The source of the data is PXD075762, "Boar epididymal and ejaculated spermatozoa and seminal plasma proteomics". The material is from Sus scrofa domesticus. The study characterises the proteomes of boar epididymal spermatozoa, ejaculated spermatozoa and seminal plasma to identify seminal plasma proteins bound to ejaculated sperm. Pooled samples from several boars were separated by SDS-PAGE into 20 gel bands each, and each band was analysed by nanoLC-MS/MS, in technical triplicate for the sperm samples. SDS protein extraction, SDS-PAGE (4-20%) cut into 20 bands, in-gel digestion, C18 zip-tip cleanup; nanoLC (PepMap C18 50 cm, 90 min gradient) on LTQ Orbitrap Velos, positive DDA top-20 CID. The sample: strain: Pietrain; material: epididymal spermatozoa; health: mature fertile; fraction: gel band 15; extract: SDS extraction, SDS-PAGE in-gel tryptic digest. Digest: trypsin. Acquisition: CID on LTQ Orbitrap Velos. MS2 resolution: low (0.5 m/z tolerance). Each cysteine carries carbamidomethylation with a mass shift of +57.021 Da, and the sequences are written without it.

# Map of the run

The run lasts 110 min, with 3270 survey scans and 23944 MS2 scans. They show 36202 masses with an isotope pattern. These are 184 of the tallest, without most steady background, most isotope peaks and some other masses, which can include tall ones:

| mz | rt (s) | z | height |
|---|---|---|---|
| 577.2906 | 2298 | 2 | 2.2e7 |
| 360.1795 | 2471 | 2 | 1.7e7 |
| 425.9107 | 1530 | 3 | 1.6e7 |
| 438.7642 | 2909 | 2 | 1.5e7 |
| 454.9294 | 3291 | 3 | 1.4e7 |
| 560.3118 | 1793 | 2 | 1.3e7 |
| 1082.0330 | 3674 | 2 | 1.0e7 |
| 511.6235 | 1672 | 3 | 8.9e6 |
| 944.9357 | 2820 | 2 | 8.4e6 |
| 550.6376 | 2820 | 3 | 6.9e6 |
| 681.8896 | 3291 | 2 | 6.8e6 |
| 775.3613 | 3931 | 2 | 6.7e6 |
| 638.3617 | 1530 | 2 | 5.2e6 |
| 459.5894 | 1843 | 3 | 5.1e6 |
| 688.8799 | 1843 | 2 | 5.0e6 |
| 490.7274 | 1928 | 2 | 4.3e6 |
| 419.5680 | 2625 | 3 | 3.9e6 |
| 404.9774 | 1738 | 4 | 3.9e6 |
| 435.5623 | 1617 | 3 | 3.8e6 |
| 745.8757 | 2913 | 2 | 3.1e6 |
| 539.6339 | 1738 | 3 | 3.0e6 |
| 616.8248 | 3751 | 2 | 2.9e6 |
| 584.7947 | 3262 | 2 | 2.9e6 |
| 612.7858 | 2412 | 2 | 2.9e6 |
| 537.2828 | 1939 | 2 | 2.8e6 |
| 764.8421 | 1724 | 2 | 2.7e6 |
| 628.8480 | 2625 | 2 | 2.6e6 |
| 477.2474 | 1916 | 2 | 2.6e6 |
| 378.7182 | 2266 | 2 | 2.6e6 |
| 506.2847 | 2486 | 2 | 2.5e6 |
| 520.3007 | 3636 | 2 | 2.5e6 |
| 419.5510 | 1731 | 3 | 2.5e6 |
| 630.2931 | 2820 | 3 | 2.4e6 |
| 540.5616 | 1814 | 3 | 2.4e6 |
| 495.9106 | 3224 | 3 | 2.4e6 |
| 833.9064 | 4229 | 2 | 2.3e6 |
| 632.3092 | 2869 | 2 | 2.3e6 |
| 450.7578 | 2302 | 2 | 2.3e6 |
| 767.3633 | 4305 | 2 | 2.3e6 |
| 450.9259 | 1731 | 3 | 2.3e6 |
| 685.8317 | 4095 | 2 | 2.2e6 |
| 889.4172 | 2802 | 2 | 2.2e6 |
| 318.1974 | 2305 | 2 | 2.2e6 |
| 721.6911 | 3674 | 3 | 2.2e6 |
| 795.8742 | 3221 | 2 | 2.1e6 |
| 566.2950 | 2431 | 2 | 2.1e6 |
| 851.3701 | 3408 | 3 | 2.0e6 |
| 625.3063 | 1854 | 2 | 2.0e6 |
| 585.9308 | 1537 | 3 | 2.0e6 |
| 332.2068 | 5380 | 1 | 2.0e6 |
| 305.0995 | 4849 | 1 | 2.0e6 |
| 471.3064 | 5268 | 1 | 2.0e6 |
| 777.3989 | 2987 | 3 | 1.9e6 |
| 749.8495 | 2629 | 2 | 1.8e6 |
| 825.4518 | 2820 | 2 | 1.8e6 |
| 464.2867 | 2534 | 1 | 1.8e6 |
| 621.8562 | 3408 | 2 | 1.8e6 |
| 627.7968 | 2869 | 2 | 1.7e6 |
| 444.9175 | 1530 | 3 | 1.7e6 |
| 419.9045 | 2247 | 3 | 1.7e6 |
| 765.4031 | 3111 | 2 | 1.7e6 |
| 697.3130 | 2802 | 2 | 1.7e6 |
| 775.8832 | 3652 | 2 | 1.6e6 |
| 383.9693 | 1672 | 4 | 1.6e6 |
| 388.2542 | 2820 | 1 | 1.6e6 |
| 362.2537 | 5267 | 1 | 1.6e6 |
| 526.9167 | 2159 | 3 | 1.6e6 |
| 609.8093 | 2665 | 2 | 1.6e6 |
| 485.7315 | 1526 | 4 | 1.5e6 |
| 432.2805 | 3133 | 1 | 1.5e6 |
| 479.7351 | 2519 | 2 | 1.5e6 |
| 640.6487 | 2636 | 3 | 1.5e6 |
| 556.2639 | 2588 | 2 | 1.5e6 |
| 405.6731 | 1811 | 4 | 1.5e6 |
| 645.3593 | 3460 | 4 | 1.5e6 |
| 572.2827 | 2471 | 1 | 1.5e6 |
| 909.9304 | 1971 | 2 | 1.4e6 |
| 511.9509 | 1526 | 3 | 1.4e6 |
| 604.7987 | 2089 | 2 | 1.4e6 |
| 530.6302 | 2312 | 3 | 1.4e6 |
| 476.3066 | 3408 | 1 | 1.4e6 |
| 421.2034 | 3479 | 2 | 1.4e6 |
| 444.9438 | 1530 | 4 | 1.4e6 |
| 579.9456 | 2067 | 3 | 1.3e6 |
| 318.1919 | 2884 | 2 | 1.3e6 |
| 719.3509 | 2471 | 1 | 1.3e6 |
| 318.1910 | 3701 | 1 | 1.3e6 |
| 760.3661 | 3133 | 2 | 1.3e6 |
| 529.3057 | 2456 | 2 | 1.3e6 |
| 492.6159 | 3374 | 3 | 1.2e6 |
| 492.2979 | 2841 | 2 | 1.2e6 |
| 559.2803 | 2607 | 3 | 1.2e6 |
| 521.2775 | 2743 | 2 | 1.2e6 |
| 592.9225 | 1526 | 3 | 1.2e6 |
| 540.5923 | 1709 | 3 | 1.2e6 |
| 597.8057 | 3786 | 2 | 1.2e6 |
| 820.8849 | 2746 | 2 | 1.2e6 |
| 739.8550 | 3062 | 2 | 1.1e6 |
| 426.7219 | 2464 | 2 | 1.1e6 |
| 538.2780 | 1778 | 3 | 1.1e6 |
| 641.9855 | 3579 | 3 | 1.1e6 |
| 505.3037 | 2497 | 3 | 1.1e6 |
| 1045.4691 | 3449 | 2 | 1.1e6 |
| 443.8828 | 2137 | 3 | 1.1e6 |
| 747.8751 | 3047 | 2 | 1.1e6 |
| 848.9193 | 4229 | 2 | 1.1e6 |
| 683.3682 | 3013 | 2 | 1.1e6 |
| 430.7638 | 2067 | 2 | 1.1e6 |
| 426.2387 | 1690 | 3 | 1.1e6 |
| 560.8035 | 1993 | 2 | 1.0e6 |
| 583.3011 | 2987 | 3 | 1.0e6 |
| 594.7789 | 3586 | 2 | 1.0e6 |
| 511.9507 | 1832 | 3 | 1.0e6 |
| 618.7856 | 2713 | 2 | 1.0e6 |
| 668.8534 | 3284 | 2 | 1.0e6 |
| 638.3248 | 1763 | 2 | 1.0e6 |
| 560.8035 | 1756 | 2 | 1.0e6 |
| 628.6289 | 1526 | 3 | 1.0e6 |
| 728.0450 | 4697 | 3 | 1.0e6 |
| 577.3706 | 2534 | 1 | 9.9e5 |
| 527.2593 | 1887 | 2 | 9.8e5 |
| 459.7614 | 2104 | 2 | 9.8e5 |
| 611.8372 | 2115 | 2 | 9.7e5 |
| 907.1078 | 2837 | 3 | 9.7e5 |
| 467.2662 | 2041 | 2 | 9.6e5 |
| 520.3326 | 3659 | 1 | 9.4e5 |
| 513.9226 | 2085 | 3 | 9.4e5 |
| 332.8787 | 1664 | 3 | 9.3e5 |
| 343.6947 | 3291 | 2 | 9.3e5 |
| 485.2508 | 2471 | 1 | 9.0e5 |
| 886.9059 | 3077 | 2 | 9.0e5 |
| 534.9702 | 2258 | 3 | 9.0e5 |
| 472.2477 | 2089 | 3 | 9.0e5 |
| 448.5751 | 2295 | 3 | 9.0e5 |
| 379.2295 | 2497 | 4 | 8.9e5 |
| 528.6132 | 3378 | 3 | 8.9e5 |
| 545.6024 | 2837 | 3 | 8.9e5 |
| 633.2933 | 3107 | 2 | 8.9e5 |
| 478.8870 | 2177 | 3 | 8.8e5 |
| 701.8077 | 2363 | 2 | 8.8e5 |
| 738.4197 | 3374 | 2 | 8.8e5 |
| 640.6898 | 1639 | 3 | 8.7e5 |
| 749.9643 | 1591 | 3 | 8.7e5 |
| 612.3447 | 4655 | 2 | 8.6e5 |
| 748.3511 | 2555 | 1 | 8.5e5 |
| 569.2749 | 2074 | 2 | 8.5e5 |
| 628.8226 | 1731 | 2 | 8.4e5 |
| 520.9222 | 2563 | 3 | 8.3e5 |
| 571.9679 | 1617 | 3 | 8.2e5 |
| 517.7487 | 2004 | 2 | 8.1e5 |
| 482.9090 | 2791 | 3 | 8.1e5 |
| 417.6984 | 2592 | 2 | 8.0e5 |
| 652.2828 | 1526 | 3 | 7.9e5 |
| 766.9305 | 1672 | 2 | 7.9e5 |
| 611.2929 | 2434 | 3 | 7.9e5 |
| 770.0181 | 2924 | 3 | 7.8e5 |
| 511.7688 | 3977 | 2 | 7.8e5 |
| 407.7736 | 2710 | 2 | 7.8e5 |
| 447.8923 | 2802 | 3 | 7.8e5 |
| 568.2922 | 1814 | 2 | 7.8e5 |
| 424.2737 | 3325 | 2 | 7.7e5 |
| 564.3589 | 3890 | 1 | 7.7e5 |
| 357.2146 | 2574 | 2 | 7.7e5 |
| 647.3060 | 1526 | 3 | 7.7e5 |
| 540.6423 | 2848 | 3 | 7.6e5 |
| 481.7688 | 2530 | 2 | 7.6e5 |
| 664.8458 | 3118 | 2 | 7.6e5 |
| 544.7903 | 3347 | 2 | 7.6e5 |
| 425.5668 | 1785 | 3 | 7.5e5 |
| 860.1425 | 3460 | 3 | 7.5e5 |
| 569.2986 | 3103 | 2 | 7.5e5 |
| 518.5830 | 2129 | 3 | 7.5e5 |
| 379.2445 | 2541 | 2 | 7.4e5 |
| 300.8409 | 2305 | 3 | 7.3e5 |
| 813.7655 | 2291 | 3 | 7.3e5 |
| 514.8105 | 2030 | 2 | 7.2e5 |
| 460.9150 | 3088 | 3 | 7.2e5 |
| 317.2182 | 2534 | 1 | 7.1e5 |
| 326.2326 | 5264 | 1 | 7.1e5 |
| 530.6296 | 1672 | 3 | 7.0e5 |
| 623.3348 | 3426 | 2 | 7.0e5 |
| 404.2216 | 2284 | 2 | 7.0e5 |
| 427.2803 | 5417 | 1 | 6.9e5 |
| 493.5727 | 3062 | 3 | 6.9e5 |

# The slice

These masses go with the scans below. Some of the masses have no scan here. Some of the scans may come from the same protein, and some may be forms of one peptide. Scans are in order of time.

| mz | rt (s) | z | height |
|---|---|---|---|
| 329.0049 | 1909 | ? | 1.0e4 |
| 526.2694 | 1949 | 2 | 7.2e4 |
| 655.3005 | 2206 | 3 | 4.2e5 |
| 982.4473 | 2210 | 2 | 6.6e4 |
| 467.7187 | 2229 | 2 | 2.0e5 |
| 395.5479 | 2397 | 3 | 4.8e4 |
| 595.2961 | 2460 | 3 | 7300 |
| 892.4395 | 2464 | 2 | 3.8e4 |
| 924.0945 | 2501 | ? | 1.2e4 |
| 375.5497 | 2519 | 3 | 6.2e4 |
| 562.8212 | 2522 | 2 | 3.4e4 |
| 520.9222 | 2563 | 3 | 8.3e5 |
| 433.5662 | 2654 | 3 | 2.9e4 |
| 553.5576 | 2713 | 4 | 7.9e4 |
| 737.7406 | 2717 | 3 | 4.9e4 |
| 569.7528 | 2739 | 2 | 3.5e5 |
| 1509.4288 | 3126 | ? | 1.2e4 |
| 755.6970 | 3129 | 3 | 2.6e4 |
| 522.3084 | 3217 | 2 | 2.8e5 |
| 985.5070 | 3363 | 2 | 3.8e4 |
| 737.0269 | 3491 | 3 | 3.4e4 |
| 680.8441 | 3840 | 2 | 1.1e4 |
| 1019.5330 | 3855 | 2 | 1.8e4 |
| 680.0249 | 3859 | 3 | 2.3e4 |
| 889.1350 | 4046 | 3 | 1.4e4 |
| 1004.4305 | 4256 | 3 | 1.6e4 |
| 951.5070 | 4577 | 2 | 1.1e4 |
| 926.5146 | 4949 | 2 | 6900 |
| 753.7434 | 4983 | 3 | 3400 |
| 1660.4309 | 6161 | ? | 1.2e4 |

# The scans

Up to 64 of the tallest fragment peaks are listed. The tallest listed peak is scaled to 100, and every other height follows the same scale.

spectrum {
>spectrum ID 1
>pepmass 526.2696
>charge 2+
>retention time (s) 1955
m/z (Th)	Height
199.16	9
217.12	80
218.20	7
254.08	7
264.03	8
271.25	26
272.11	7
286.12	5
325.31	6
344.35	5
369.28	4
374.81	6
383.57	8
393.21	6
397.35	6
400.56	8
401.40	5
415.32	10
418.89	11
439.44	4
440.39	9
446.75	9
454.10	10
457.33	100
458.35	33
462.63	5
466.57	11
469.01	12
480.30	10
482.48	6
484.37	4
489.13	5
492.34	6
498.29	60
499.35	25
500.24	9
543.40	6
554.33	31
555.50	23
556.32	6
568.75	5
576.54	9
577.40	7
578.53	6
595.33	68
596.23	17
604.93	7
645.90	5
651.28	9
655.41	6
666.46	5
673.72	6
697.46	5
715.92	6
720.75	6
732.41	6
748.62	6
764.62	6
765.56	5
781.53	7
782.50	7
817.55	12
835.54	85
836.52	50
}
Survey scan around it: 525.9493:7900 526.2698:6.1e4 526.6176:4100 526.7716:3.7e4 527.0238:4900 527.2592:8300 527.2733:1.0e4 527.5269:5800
Putative peptide: NRWPPPSPT (confidence 0.99)
Source protein: Protein MENT (C4H1orf56, A0A8D0XNL4)
Fragment ions: 457.33 is b(3), 835.54 is b(7), 217.12 is y(2), 595.33 is y(6), 498.29 is y(5), 836.52 is b(7)+i, 458.35 is b(3)+i, 554.33 is b(4), 271.25 is b(2), 499.35 is y(5)+i, 596.23 is y(6)+i, 480.30 is y(5)-H2O, 651.28 is b(5), 199.16 is y(2)-H2O, 254.08 is b(2)-NH3

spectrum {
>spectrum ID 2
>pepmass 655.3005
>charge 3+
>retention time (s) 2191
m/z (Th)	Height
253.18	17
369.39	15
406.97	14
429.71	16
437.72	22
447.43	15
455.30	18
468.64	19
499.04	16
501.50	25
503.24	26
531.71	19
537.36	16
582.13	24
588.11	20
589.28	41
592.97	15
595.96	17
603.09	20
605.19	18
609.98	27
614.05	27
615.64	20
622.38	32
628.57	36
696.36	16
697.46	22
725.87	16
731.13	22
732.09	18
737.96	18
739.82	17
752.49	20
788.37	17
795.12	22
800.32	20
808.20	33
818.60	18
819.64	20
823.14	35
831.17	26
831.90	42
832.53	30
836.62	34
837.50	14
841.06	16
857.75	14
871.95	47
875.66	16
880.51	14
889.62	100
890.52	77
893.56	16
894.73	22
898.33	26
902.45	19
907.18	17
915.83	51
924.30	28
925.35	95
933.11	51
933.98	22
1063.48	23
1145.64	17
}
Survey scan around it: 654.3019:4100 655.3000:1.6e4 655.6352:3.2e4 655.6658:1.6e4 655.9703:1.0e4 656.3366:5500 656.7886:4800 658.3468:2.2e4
Putative peptide: VSSDNVADLHDKYSESTP (confidence 0.90)
Source protein: Proteasome subunit beta (PSMB5, A0A4X1V3T5)
Fragment ions: 889.62 is y(16)^2, 925.35 is b(17)^2, 933.11 is y(17)^2, 589.28 is y(10)^2, 622.38 is y(17)^3, 503.24 is b(5), 831.17 is b(15)^2, 1063.48 is y(9), 788.37 is b(8) or y(14)^2

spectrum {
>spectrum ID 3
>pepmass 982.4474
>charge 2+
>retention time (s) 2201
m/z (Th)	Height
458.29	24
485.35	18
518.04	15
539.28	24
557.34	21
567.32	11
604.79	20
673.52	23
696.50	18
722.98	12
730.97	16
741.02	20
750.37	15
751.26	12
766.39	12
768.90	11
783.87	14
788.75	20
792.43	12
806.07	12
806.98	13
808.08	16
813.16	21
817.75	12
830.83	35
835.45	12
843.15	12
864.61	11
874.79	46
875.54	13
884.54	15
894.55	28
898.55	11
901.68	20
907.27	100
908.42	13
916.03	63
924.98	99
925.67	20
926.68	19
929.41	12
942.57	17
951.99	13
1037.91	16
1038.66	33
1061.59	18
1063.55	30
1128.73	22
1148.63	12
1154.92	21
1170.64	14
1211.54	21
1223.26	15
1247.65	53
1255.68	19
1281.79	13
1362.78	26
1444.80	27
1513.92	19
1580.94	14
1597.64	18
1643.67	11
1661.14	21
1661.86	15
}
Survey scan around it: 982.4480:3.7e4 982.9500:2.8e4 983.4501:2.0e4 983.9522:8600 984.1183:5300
Putative peptide: VSSDNVADLHDKYSESTP (confidence 0.99)
Source protein: Proteasome subunit beta (PSMB5, A0A4X1V3T5)
Fragment ions: 924.98 is b(17)^2, 874.79 is b(16)^2, 1038.66 is b(10), 1063.55 is y(9), 1444.80 is b(13), 1362.78 is y(12), 673.52 is b(7), 901.68 is b(9), 788.75 is y(14)^2 or b(8), 1513.92 is b(14)-H2O, 485.35 is b(5)-H2O, 884.54 is b(9)-NH3, 1281.79 is b(12)

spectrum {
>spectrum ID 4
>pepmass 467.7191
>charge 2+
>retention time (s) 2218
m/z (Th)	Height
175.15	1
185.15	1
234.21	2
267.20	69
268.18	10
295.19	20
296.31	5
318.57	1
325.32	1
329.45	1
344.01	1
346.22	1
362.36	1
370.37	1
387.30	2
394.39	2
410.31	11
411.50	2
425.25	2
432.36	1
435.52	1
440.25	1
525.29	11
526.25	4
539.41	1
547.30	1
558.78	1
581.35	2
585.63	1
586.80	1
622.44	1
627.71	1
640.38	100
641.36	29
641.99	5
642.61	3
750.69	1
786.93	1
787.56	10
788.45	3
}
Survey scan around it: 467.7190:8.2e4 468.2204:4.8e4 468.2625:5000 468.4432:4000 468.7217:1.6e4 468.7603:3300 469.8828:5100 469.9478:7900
Putative peptide: FFDYQSK (confidence 0.99)
Source protein: F-actin-capping protein subunit alpha (CAPZA3, A0A8D0M9B4)
Fragment ions: 640.38 is y(5), 267.20 is a(2), 641.36 is y(5)+i, 295.19 is b(2), 410.31 is b(3), 525.29 is y(4), 787.56 is y(6), 526.25 is y(4)+i, 234.21 is y(2), 411.50 is b(3)+i

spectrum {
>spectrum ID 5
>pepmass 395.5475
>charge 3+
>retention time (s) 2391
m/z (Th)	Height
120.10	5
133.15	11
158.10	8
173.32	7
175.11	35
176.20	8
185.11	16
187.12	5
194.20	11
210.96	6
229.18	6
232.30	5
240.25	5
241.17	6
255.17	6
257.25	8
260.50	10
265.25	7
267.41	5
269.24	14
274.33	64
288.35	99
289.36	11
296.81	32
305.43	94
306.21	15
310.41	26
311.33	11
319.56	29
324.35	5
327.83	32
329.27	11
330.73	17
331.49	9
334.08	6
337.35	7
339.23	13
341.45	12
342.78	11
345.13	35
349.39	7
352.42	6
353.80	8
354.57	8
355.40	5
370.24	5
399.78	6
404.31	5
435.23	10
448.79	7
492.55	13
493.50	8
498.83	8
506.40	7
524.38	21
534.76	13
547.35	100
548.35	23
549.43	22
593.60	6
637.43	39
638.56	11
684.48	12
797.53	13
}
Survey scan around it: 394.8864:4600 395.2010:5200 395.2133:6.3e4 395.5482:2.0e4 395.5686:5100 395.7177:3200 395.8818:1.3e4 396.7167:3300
Putative peptide: ISSVHLCGRR (confidence 0.70)
Source protein: Cysteine protease ATG4D (ATG4D, Q684M2), if the peptide is right
Fragment ions: 288.35 is b(3), 637.43 is b(6), 175.11 is y(1), 319.56 is b(6)^2, 310.41 is b(6)-H2O^2, 524.38 is b(5), 797.53 is b(7), 638.56 is b(6)+i, 158.10 is y(1)-NH3, 173.32 is a(2)

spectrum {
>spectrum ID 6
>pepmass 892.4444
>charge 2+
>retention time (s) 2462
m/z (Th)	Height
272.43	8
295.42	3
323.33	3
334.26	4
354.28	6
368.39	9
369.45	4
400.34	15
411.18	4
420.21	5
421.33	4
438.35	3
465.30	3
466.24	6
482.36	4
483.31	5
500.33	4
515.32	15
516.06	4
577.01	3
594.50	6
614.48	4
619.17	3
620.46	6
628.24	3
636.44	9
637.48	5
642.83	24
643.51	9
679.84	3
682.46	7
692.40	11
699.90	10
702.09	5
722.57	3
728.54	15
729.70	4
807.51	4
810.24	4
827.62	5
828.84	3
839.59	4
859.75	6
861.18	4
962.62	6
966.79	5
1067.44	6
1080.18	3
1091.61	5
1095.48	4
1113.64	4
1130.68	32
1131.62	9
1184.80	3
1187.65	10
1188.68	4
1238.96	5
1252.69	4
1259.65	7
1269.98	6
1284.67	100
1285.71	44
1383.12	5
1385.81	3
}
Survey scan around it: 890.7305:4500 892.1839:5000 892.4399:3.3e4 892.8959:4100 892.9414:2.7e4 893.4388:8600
Putative peptide: GNTLNPGPAAYNVDQPR (confidence 0.90)
Source protein: Ciliary microtubule associated protein 1B (CIMAP1B, F1RXT6)
Fragment ions: 1284.67 is y(12), 1285.71 is y(12)+i, 1130.68 is y(10), 642.83 is y(12)^2, 728.54 is y(6), 400.34 is y(3), 515.32 is y(4), 1187.65 is y(11), 699.90 is y(13)^2, 1131.62 is y(10)+i, 368.39 is b(4)-H2O, 636.44 is b(7)-H2O, 272.43 is y(2), 594.50 is y(11)^2, 962.62 is y(8), 483.31 is b(5)-NH3, 614.48 is y(5), 1188.68 is y(11)+i, 500.33 is b(5), 1252.69 is b(13)-NH3, 729.70 is y(6)+i, 1113.64 is y(10)-NH3, 482.36 is b(5)-H2O

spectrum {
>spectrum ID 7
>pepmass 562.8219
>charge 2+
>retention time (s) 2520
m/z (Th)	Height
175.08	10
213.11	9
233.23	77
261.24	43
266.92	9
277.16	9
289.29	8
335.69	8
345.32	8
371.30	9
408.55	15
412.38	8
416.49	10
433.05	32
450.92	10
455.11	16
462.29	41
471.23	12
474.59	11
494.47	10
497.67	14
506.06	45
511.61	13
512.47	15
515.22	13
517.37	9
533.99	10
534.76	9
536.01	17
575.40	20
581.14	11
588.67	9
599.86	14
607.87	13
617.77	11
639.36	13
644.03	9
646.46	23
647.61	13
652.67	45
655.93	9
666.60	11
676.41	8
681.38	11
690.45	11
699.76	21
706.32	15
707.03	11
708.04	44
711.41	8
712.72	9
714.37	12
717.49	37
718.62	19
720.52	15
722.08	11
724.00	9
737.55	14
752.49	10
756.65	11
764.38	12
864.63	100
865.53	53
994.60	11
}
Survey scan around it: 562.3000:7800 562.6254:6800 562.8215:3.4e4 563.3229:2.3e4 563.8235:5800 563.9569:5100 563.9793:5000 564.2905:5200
Putative peptide: IFFAEEIKK (confidence 0.99)
Source protein: Maestro heat like repeat family member 2B (MROH2B, A0A4X1T1L3)
Fragment ions: 864.63 is y(7), 233.23 is a(2), 865.53 is y(7)+i, 261.24 is b(2), 717.49 is y(6), 433.05 is y(7)^2, 646.46 is y(5), 718.62 is y(6)+i, 737.55 is b(6), 647.61 is y(5)+i, 994.60 is y(8)-NH3, 371.30 is y(3)-NH3, 517.37 is y(4)

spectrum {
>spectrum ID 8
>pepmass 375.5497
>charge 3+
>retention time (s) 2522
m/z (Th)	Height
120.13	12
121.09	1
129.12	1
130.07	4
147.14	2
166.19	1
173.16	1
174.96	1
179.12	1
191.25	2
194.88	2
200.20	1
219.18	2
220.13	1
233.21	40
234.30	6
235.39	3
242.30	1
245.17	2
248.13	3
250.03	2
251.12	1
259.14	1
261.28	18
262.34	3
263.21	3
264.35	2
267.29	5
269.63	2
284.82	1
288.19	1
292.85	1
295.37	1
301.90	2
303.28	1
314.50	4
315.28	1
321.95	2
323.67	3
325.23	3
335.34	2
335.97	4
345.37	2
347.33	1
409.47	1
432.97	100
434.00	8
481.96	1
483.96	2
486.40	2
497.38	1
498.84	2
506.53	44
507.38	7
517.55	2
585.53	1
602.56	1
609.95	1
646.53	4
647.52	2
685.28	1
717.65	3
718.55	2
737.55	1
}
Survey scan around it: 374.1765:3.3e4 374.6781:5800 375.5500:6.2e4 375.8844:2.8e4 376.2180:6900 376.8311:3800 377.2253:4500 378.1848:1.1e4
Same neutral mass as scan 7, at another charge and at about the same time. The peaks in common include that scan's b(2), y(4), y(5), y(6) and y(7)^2.
Putative peptide: IFFAEEIKK (confidence 0.99)
Source protein: Maestro heat like repeat family member 2B (MROH2B, A0A4X1T1L3)
Fragment ions: 432.97 is y(7)^2, 506.53 is y(8)^2, 233.21 is a(2), 261.28 is b(2), 120.13 is Imm-F, 646.53 is y(5), 323.67 is y(5)^2, 717.65 is y(6), 147.14 is y(1), 517.55 is y(4), 647.52 is y(5)+i

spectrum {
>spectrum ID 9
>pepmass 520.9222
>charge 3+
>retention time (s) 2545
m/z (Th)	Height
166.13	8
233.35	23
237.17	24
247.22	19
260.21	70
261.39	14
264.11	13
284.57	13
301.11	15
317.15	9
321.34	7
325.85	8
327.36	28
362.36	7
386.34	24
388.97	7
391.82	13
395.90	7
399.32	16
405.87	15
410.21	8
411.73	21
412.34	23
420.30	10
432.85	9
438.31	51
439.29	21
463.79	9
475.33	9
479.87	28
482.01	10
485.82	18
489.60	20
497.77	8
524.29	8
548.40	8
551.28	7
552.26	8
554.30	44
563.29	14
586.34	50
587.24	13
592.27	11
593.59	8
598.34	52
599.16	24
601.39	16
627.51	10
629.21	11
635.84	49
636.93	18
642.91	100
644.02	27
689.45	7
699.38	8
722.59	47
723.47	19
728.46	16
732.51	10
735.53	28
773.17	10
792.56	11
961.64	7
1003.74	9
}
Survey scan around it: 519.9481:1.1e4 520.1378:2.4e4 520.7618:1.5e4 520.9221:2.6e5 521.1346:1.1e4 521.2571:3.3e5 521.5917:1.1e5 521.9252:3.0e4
Putative peptide: no confident match

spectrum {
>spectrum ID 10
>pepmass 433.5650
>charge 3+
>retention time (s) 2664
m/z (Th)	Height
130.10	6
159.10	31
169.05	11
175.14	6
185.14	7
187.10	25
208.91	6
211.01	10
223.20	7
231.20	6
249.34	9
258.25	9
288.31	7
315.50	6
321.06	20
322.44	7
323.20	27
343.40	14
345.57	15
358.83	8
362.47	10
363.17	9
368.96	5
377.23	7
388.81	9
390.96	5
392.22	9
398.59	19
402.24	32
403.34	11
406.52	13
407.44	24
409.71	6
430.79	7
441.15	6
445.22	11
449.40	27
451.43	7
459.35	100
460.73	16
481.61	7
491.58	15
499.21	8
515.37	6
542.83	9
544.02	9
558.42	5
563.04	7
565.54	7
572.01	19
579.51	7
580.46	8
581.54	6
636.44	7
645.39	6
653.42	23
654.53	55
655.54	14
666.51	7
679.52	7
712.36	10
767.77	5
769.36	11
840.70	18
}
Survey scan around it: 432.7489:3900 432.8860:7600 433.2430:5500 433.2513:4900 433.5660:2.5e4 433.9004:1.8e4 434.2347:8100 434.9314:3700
Putative peptide: KPDLEAWGGGLR (confidence 0.99)
Source protein: Ferritin (A0A8D0MBA2)
Fragment ions: 459.35 is y(5), 654.53 is b(6), 402.24 is y(4), 159.10 is Imm-W, 323.20 is y(6)^2 or b(3)-H2O, 449.40 is b(8)^2, 840.70 is b(7), 345.57 is y(3), 655.54 is b(6)+i, 403.34 is y(4)+i, 358.83 is y(7)^2, 288.31 is y(2), 563.04 is b(11)^2, 565.54 is b(5)-H2O, 175.14 is y(1), 645.39 is y(6)

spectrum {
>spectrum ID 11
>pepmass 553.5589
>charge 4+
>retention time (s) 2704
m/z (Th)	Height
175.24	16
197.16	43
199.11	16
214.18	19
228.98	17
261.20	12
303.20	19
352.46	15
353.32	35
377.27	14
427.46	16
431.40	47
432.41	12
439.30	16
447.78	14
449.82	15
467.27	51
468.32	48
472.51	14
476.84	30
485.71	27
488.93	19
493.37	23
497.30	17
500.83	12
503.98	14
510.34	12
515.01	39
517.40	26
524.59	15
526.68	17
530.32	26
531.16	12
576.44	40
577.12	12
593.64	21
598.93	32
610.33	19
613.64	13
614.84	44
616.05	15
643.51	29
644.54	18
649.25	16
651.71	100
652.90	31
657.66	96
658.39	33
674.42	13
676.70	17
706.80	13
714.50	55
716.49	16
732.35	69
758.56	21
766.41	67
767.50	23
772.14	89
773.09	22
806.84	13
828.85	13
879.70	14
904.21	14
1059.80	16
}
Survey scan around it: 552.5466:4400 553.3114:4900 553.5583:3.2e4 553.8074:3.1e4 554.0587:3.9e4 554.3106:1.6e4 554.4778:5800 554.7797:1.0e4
Putative peptide: QIQDAIDLEKSQQALVQKR (confidence 0.99)
Source protein: ATP synthase subunit b (A0A4X1TA12)
Fragment ions: 657.66 is y(17)^3 or y(11)^2, 772.14 is y(13)^2, 766.41 is b(7)-H2O, 714.50 is y(6), 467.27 is b(4)-H2O, 431.40 is y(3), 614.84 is y(16)^3, 576.44 is y(15)^3, 515.01 is y(13)^3, 353.32 is y(9)^3 or b(3)-NH3, 476.84 is y(12)^3, 643.51 is y(5), 530.32 is y(4), 767.50 is b(7)-H2O+i, 593.64 is y(10)^2, 214.18 is a(2), 303.20 is y(2), 175.24 is y(1), 439.30 is y(11)^3, 828.85 is y(14)^2, 531.16 is y(4)+i, 432.41 is y(3)+i

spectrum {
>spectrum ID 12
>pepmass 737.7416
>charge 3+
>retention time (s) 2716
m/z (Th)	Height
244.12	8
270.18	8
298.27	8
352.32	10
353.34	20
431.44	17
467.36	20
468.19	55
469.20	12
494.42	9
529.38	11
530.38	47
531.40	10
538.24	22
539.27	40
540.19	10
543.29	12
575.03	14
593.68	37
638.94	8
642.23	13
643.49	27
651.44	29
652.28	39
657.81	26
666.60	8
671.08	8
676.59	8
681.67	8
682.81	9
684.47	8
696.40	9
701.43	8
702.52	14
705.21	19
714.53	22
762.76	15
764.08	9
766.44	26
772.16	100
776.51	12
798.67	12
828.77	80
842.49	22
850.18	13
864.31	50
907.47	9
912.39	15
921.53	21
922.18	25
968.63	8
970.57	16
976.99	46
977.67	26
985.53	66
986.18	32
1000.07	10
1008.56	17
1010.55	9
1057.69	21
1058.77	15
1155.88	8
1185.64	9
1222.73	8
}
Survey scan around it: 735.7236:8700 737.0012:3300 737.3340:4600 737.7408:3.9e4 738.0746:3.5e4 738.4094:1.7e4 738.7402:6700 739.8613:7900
The same neutral mass as scan 11, at another charge and at about the same time. Shared peaks include scan 11's y(3), y(4), y(5), y(6), y(10)^2, y(13)^2 and y(14)^2.
Putative peptide: QIQDAIDLEKSQQALVQKR (confidence 0.99)
Source protein: ATP synthase subunit b (A0A4X1TA12)
Fragment ions: 772.16 is y(13)^2, 828.77 is y(14)^2, 985.53 is y(17)^2, 864.31 is y(15)^2, 530.38 is y(4), 539.27 is b(5)-NH3, 593.68 is y(10)^2, 651.44 is b(6)-H2O, 643.49 is y(5), 766.44 is b(7)-H2O, 657.81 is y(11)^2 or y(17)^3, 842.49 is y(7), 714.53 is y(6), 921.53 is y(16)^2, 1057.69 is y(9), 467.36 is b(4)-H2O, 1008.56 is b(9)-H2O, 431.44 is y(3), 970.57 is y(8), 1058.77 is y(9)+i, 529.38 is y(9)^2, 540.19 is b(5)-NH3+i, 352.32 is b(3)-H2O, 531.40 is y(4)+i, 1185.64 is y(10), 676.59 is b(12)-H2O^2

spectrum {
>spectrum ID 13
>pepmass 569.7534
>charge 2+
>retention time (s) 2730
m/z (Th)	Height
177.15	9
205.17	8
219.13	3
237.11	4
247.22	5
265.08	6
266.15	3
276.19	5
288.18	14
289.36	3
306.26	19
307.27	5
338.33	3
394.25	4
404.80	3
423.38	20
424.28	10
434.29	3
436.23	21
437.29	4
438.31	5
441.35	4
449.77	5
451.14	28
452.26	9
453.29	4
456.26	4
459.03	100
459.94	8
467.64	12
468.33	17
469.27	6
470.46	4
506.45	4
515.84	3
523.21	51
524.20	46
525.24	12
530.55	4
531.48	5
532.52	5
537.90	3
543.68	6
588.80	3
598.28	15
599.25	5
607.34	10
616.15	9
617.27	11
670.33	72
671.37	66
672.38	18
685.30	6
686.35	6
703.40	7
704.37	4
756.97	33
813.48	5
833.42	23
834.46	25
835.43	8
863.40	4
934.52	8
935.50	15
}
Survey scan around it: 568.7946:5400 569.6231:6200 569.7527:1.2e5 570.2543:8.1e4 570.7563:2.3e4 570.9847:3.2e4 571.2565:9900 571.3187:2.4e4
Putative peptide: GFTYFSCTR (confidence 0.99)
Source protein: Epididymal sperm-binding protein 1 (ELSPBP1, Q7YR83)
Fragment ions: 670.33 is y(5), 523.21 is y(4), 451.14 is b(4)-H2O, 833.42 is y(6), 436.23 is y(3), 306.26 is b(3), 598.28 is b(5)-H2O, 288.18 is b(3)-H2O, 467.64 is y(7)^2, 177.15 is a(2), 452.26 is b(4)-H2O+i, 205.17 is b(2), 934.52 is y(7), 703.40 is b(6), 469.27 is b(4), 685.30 is b(6)-H2O, 276.19 is y(2), 599.25 is b(5)-H2O+i, 704.37 is b(6)+i, 863.40 is b(7), 437.29 is y(3)+i

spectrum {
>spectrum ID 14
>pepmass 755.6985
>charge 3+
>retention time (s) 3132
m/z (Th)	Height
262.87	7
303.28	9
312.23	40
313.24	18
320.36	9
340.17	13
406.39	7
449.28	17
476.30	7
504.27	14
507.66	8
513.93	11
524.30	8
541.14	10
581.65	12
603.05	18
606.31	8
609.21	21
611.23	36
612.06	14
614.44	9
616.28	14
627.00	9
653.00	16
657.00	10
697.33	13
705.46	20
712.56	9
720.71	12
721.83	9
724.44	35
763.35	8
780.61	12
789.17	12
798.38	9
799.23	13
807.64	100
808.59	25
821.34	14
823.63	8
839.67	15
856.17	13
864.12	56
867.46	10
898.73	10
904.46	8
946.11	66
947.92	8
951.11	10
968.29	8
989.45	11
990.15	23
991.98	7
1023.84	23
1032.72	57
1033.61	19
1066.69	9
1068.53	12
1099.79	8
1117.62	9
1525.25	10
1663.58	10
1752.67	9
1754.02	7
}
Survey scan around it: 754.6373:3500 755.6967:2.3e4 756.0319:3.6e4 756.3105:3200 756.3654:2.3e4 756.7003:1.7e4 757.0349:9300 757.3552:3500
Putative peptide: SNSSYLGFAEEEKVLSPDHR (confidence 0.99)
Source protein: Spermatogenesis associated 32 (A0A8D1KCP9)
Fragment ions: 807.64 is y(14)^2, 1032.72 is y(18)^2, 864.12 is y(15)^2, 312.23 is y(2), 611.23 is y(5), 724.44 is y(6), 705.46 is y(12)^2, 612.06 is y(5)+i, 989.45 is y(17)^2, 541.14 is y(9)^2, 798.38 is y(14)-H2O^2, 524.30 is y(4), 823.63 is y(7), 262.87 is y(4)^2, 476.30 is y(8)^2

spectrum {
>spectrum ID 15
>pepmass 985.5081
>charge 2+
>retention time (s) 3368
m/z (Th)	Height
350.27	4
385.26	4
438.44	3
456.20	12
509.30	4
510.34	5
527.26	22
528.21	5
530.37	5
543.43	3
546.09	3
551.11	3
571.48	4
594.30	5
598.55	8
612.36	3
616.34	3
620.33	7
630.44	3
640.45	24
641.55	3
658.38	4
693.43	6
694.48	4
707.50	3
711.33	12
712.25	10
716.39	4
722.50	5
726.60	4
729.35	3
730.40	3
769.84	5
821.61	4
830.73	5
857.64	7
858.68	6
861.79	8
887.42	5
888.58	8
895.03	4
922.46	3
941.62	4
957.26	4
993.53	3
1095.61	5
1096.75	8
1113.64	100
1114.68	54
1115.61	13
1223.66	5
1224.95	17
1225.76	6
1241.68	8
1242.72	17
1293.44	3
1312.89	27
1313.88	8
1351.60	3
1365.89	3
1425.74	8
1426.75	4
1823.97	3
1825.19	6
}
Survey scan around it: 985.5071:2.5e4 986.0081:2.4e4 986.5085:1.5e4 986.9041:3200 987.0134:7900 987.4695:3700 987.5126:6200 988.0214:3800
Putative peptide: SVSEAALAQPEGPLGTDSLK (confidence 0.90)
Source protein: Hormone-sensitive lipase (LIPE, Q68J42)
Fragment ions: 1113.64 is y(11), 1114.68 is y(11)+i, 1312.89 is y(13), 640.45 is b(7)-H2O, 527.26 is b(6)-H2O, 711.33 is b(8)-H2O, 456.20 is b(5)-H2O, 1425.74 is y(14), 1241.68 is y(12), 1313.88 is y(13)+i, 620.33 is y(6), 1095.61 is y(11)-H2O, 528.21 is b(6)-H2O+i, 1223.66 is y(12)-H2O, 887.42 is y(9), 716.39 is y(7)-NH3, 658.38 is b(7), 1426.75 is y(14)+i, 385.26 is b(4)-H2O, 1823.97 is b(19), 630.44 is a(7), 641.55 is b(7)-H2O+i, 729.35 is b(8)

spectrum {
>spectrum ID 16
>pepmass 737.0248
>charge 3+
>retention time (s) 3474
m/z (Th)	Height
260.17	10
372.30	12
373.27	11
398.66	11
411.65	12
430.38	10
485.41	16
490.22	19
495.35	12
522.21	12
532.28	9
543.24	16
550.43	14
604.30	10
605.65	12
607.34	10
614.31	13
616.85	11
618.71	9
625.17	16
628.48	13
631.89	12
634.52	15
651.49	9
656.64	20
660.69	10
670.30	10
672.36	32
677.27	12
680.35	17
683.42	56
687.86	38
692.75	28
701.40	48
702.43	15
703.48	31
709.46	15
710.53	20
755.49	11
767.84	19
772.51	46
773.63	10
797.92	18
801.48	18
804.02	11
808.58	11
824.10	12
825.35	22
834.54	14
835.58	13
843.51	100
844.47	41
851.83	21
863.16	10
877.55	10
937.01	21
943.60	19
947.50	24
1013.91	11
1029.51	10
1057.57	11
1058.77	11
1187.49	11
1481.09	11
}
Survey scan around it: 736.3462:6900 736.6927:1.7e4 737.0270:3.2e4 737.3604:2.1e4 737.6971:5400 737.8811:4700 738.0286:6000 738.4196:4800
Putative peptide: none found

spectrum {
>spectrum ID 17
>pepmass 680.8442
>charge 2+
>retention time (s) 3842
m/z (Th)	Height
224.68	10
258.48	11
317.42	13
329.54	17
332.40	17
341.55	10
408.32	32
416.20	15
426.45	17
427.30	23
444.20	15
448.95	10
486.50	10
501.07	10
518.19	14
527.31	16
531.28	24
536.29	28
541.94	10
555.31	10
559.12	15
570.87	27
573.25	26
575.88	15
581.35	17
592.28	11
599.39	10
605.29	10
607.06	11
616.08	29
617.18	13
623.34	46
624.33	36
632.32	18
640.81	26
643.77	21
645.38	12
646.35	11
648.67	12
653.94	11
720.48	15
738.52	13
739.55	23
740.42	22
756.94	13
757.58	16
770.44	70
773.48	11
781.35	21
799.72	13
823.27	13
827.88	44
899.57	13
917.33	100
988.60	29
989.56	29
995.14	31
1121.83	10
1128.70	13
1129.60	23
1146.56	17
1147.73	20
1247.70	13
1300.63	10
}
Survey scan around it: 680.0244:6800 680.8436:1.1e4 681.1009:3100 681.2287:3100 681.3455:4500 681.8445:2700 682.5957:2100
Putative peptide: ITGTAFFSELM(ox)K (confidence 0.99)
Source protein: Maestro heat like repeat family member 2B (MROH2B, A0A4X1T1L3)
Fragment ions: 917.33 is y(7), 770.44 is y(6), 623.34 is y(5), 988.60 is y(8), 536.29 is y(4), 573.25 is b(6)-H2O, 1146.56 is y(10), 720.48 is b(7)-H2O, 444.20 is b(5), 416.20 is a(5), 1247.70 is y(11), 738.52 is b(7), 605.29 is y(5)-H2O

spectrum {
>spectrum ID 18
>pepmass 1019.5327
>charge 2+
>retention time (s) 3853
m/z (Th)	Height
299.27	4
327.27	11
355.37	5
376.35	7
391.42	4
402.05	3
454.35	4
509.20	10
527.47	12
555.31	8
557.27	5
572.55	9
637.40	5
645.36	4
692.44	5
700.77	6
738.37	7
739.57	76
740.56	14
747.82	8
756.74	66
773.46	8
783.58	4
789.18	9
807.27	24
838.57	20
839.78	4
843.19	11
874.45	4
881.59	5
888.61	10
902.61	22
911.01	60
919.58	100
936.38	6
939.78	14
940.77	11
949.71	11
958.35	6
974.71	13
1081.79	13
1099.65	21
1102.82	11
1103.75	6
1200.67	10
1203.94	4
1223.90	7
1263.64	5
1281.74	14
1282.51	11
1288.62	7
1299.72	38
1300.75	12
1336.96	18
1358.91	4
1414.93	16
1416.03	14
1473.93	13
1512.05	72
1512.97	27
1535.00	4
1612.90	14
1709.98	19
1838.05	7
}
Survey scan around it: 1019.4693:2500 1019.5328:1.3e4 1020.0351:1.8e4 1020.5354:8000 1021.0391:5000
Putative peptide: AEPQTPGPGTYTVPSLLGPR (confidence 0.99)
Source protein: Ciliary microtubule associated protein 1B (CIMAP1B, F1RXT6)
Fragment ions: 919.58 is y(18)^2 or b(10)-NH3, 739.57 is y(7), 1512.05 is y(15), 756.74 is y(15)^2, 1299.72 is b(13), 1512.97 is y(15)+i, 807.27 is y(16)^2, 1099.65 is b(11), 838.57 is y(8), 1709.98 is b(17), 1414.93 is y(14), 1612.90 is y(16), 939.78 is y(9), 740.56 is y(7)+i, 1281.74 is b(13)-H2O, 1416.03 is y(14)+i, 1081.79 is b(11)-H2O, 527.47 is b(5), 1300.75 is b(13)+i, 1102.82 is y(10), 1200.67 is b(12), 509.20 is b(5)-H2O, 747.82 is y(15)-H2O^2, 555.31 is y(5), 1838.05 is y(18), 936.38 is b(10), 1103.75 is y(10)+i, 1203.94 is y(11)

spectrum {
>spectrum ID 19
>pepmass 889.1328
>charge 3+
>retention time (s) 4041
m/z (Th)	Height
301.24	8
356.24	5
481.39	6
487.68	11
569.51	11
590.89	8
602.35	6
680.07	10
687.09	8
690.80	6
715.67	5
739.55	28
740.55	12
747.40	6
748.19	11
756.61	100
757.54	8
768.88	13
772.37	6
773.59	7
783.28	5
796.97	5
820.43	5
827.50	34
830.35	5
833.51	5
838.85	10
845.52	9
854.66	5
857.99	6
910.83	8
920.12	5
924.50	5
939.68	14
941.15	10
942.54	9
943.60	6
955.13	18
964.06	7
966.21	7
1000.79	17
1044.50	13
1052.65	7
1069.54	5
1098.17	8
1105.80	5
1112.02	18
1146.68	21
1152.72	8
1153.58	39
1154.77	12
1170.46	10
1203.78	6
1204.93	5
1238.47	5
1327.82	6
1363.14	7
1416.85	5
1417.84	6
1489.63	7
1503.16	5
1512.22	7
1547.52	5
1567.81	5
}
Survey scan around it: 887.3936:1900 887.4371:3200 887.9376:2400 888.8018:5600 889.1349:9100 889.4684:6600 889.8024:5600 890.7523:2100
Putative peptide: NWGLRAEPQTPGPGTYTVPSLLGPR selected as M+1 (confidence 0.70) / NWGLRAEPQ(deam)TPGPGTYTVPSLLGPR (confidence 0.05)
Either deamidation, or the instrument picked a heavier isotope.
Source protein: Ciliary microtubule associated protein 1B (CIMAP1B, F1RXT6), if the peptide is right
Fragment ions (best match): 756.61 is y(15)^2, 1153.58 is b(10), 827.50 is b(7), 739.55 is y(7), 1112.02 is b(21)^2, 939.68 is y(9), 1154.77 is b(10)+i, 740.55 is y(7)+i, 301.24 is b(2), 910.83 is y(18)-H2O^2, 1052.65 is b(9), 1203.78 is y(11), 602.35 is y(11)^2, 1204.93 is y(11)+i, 854.66 is b(16)-H2O^2, 924.50 is b(8)

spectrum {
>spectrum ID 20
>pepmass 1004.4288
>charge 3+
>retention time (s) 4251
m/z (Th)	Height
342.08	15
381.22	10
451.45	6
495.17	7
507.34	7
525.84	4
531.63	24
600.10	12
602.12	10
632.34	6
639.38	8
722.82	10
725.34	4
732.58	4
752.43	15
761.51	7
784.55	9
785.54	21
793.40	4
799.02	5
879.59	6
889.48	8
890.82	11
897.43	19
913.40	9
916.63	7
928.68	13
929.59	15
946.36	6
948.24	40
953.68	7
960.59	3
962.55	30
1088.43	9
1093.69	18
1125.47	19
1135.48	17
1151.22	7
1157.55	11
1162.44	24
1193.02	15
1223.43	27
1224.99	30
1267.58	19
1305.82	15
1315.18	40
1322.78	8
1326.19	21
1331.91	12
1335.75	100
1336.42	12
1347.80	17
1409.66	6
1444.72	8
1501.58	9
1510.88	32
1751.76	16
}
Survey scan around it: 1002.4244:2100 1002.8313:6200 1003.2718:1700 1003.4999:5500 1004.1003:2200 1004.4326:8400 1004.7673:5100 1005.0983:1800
Putative peptide: GSKENLLWCATSYN(deam)YDQDHTWVYC (confidence 0.85)
Source protein: Epididymal sperm-binding protein 1 (ELSPBP1, Q7YR83)
Fragment ions: 1335.75 is b(22)^2, 1510.88 is b(13), 962.55 is y(15)^2 or y(7)-H2O, 1223.43 is y(9), 1135.48 is y(17)^2, 1347.80 is b(12), 1751.76 is y(13), 1193.02 is b(20)^2, 342.08 is y(2), 1305.82 is y(20)^2, 928.68 is b(8), 1088.43 is b(9), 1501.58 is y(11), 953.68 is y(15)-H2O^2

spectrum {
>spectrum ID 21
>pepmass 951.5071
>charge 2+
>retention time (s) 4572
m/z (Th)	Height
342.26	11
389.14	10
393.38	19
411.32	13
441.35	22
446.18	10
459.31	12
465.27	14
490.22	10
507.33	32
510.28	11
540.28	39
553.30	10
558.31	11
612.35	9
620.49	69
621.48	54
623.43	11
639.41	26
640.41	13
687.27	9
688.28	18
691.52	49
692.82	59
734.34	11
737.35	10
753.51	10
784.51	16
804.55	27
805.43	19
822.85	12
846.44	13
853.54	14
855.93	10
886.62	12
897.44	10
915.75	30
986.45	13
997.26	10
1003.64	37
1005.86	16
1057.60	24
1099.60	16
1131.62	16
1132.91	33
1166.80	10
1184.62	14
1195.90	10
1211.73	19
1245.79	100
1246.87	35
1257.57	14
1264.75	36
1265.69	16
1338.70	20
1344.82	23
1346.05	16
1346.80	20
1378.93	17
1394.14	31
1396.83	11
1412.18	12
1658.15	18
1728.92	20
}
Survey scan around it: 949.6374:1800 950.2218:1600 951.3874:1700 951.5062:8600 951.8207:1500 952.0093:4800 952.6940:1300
Putative peptide: ESLEVVNQAQLALNFAR (confidence 0.99)
Source protein: F-actin-capping protein subunit alpha (CAPZA3, A0A8D0M9B4)
Fragment ions: 1245.79 is y(11), 620.49 is y(5), 691.52 is y(6), 540.28 is b(5)-H2O, 1003.64 is y(9), 1264.75 is b(12)-H2O, 1246.87 is y(11)+i, 507.33 is y(4), 804.55 is y(7), 639.41 is b(6)-H2O, 1344.82 is y(12), 441.35 is b(4)-H2O, 1211.73 is b(11), 393.38 is y(3), 1131.62 is y(10), 640.41 is b(6)-H2O+i, 459.31 is b(4), 558.31 is b(5), 623.43 is y(11)^2, 753.51 is b(7)-H2O

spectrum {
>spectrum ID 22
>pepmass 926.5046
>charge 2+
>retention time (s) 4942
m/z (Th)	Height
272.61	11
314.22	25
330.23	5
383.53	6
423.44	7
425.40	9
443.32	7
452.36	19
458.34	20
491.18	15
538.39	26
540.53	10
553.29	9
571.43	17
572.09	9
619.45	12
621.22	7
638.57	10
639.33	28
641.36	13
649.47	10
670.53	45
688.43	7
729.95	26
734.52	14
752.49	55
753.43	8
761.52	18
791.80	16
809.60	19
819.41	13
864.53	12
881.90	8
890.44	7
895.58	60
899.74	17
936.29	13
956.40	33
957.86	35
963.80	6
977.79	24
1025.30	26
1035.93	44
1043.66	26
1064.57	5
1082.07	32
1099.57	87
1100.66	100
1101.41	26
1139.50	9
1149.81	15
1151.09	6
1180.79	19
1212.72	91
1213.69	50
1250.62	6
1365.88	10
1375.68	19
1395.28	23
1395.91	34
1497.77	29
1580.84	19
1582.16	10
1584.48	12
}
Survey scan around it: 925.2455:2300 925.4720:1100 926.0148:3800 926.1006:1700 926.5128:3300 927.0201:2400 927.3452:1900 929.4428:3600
Putative peptide: TLDPLVIGM(ox)PQ(deam)VLWPR (confidence 0.90) / TLDPLVIGM(ox)PQVLWPR selected as M+1 (confidence 0.05)
Either deamidation, or the instrument picked a heavier isotope.
Source protein: Maestro heat like repeat family member 2B (MROH2B, A0A4X1T1L3)
Fragment ions (best match): 1100.66 is y(9), 752.49 is b(7), 1213.69 is y(10), 670.53 is y(5), 956.40 is b(9), 639.33 is b(6), 1043.66 is y(8), 458.34 is y(3), 809.60 is b(8), 1580.84 is b(14), 571.43 is y(4), 734.52 is b(7)-H2O, 819.41 is y(14)^2, 540.53 is b(5), 553.29 is y(4)-H2O, 753.43 is b(7)+i, 621.22 is b(6)-H2O, 330.23 is b(3)

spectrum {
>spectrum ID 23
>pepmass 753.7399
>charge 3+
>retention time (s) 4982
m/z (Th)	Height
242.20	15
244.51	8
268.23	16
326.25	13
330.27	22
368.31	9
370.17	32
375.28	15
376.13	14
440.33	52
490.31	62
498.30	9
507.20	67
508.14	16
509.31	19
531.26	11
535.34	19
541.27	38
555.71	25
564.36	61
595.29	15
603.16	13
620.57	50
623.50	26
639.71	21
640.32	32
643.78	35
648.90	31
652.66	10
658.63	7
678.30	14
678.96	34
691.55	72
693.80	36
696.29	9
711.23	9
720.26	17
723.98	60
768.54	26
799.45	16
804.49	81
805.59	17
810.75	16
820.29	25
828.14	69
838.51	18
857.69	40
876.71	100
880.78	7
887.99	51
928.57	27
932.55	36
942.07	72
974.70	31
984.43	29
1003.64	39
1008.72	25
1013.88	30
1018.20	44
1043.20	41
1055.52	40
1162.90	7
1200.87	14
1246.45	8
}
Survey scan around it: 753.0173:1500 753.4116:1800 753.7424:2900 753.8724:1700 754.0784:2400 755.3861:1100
Putative peptide: DLKESLEVVNQ(deam)AQLALNFAR (confidence 0.40) / DLKESLEVVN(deam)QAQLALNFAR (confidence 0.25) / DLKESLEVVNQAQLALNFAR selected as M+1 (confidence 0.15)
Source protein: F-actin-capping protein subunit alpha (CAPZA3, A0A8D0M9B4)
Fragment ions (best match): 804.49 is y(7), 691.55 is y(6), 507.20 is y(4), 564.36 is b(10)^2, 620.57 is y(5), 1043.20 is b(19)^2, 1003.64 is y(9), 932.55 is y(8), 820.29 is b(15)^2, 805.59 is y(7)+i, 508.14 is y(4)+i, 375.28 is y(3)-H2O, 1246.45 is y(11), 658.63 is a(6)

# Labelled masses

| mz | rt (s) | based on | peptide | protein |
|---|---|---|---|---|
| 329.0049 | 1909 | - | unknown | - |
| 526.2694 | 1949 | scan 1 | NRWPPPSPT | C4H1orf56 |
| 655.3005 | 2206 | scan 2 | VSSDNVADLHDKYSESTP | PSMB5 |
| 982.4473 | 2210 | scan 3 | VSSDNVADLHDKYSESTP | PSMB5 |
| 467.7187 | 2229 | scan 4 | FFDYQSK | CAPZA3 |
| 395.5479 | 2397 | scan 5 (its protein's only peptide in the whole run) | ISSVHLCGRR (uncertain) | ATG4D, if the peptide is right (rests on one peptide) |
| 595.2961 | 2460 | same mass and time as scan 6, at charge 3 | GNTLNPGPAAYNVDQPR | CIMAP1B |
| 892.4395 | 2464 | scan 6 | GNTLNPGPAAYNVDQPR | CIMAP1B |
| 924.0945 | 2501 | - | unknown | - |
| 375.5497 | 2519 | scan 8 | IFFAEEIKK | MROH2B |
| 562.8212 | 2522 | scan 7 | IFFAEEIKK | MROH2B |
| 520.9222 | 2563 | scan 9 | unknown | - |
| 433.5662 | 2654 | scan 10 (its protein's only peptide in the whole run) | KPDLEAWGGGLR | Ferritin (A0A8D0MBA2) (rests on one peptide) |
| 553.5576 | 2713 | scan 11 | QIQDAIDLEKSQQALVQKR | ATP synthase subunit b (A0A4X1TA12) |
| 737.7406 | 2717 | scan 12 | QIQDAIDLEKSQQALVQKR | ATP synthase subunit b (A0A4X1TA12) |
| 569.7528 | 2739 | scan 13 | GFTYFSCTR | ELSPBP1 |
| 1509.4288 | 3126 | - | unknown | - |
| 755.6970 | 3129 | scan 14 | SNSSYLGFAEEEKVLSPDHR | Spermatogenesis associated 32 (A0A8D1KCP9) |
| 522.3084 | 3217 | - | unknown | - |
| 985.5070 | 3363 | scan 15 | SVSEAALAQPEGPLGTDSLK | LIPE |
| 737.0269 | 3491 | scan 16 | unknown | - |
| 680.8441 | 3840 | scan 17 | ITGTAFFSELM(ox)K | MROH2B |
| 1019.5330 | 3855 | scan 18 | AEPQTPGPGTYTVPSLLGPR | CIMAP1B |
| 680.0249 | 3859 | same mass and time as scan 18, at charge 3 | AEPQTPGPGTYTVPSLLGPR | CIMAP1B |
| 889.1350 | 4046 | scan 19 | NWGLRAEPQTPGPGTYTVPSLLGPR selected as M+1 (uncertain) | CIMAP1B, if the peptide is right |
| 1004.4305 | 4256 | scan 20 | GSKENLLWCATSYN(deam)YDQDHTWVYC | ELSPBP1 |
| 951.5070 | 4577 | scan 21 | ESLEVVNQAQLALNFAR | CAPZA3 |
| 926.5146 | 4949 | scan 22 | TLDPLVIGM(ox)PQ(deam)VLWPR | MROH2B |
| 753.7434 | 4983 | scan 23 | DLKESLEVVNQ(deam)AQLALNFAR (modification uncertain) | CAPZA3 |
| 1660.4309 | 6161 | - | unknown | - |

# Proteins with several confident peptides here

- Scans 4, 21 and 23: 3 peptides of F-actin-capping protein subunit alpha (CAPZA3, A0A8D0M9B4). These scans cover residues 83-89 and 207-226 of its 298 residues.
- Scans 6 and 18: 2 peptides of Ciliary microtubule associated protein 1B (CIMAP1B, F1RXT6). These scans cover residues 134-153 and 213-229 of its 253 residues. Scan 19 may belong here too.
- Scans 7, 8, 17 and 22: 3 peptides of Maestro heat like repeat family member 2B (MROH2B, A0A4X1T1L3). These scans cover residues 438-453, 1280-1291 and 1424-1432 of its 1586 residues.
- Scans 13 and 20: 2 peptides of Epididymal sperm-binding protein 1 (ELSPBP1, Q7YR83). These scans cover residues 37-45 and 200-223 of its 223 residues.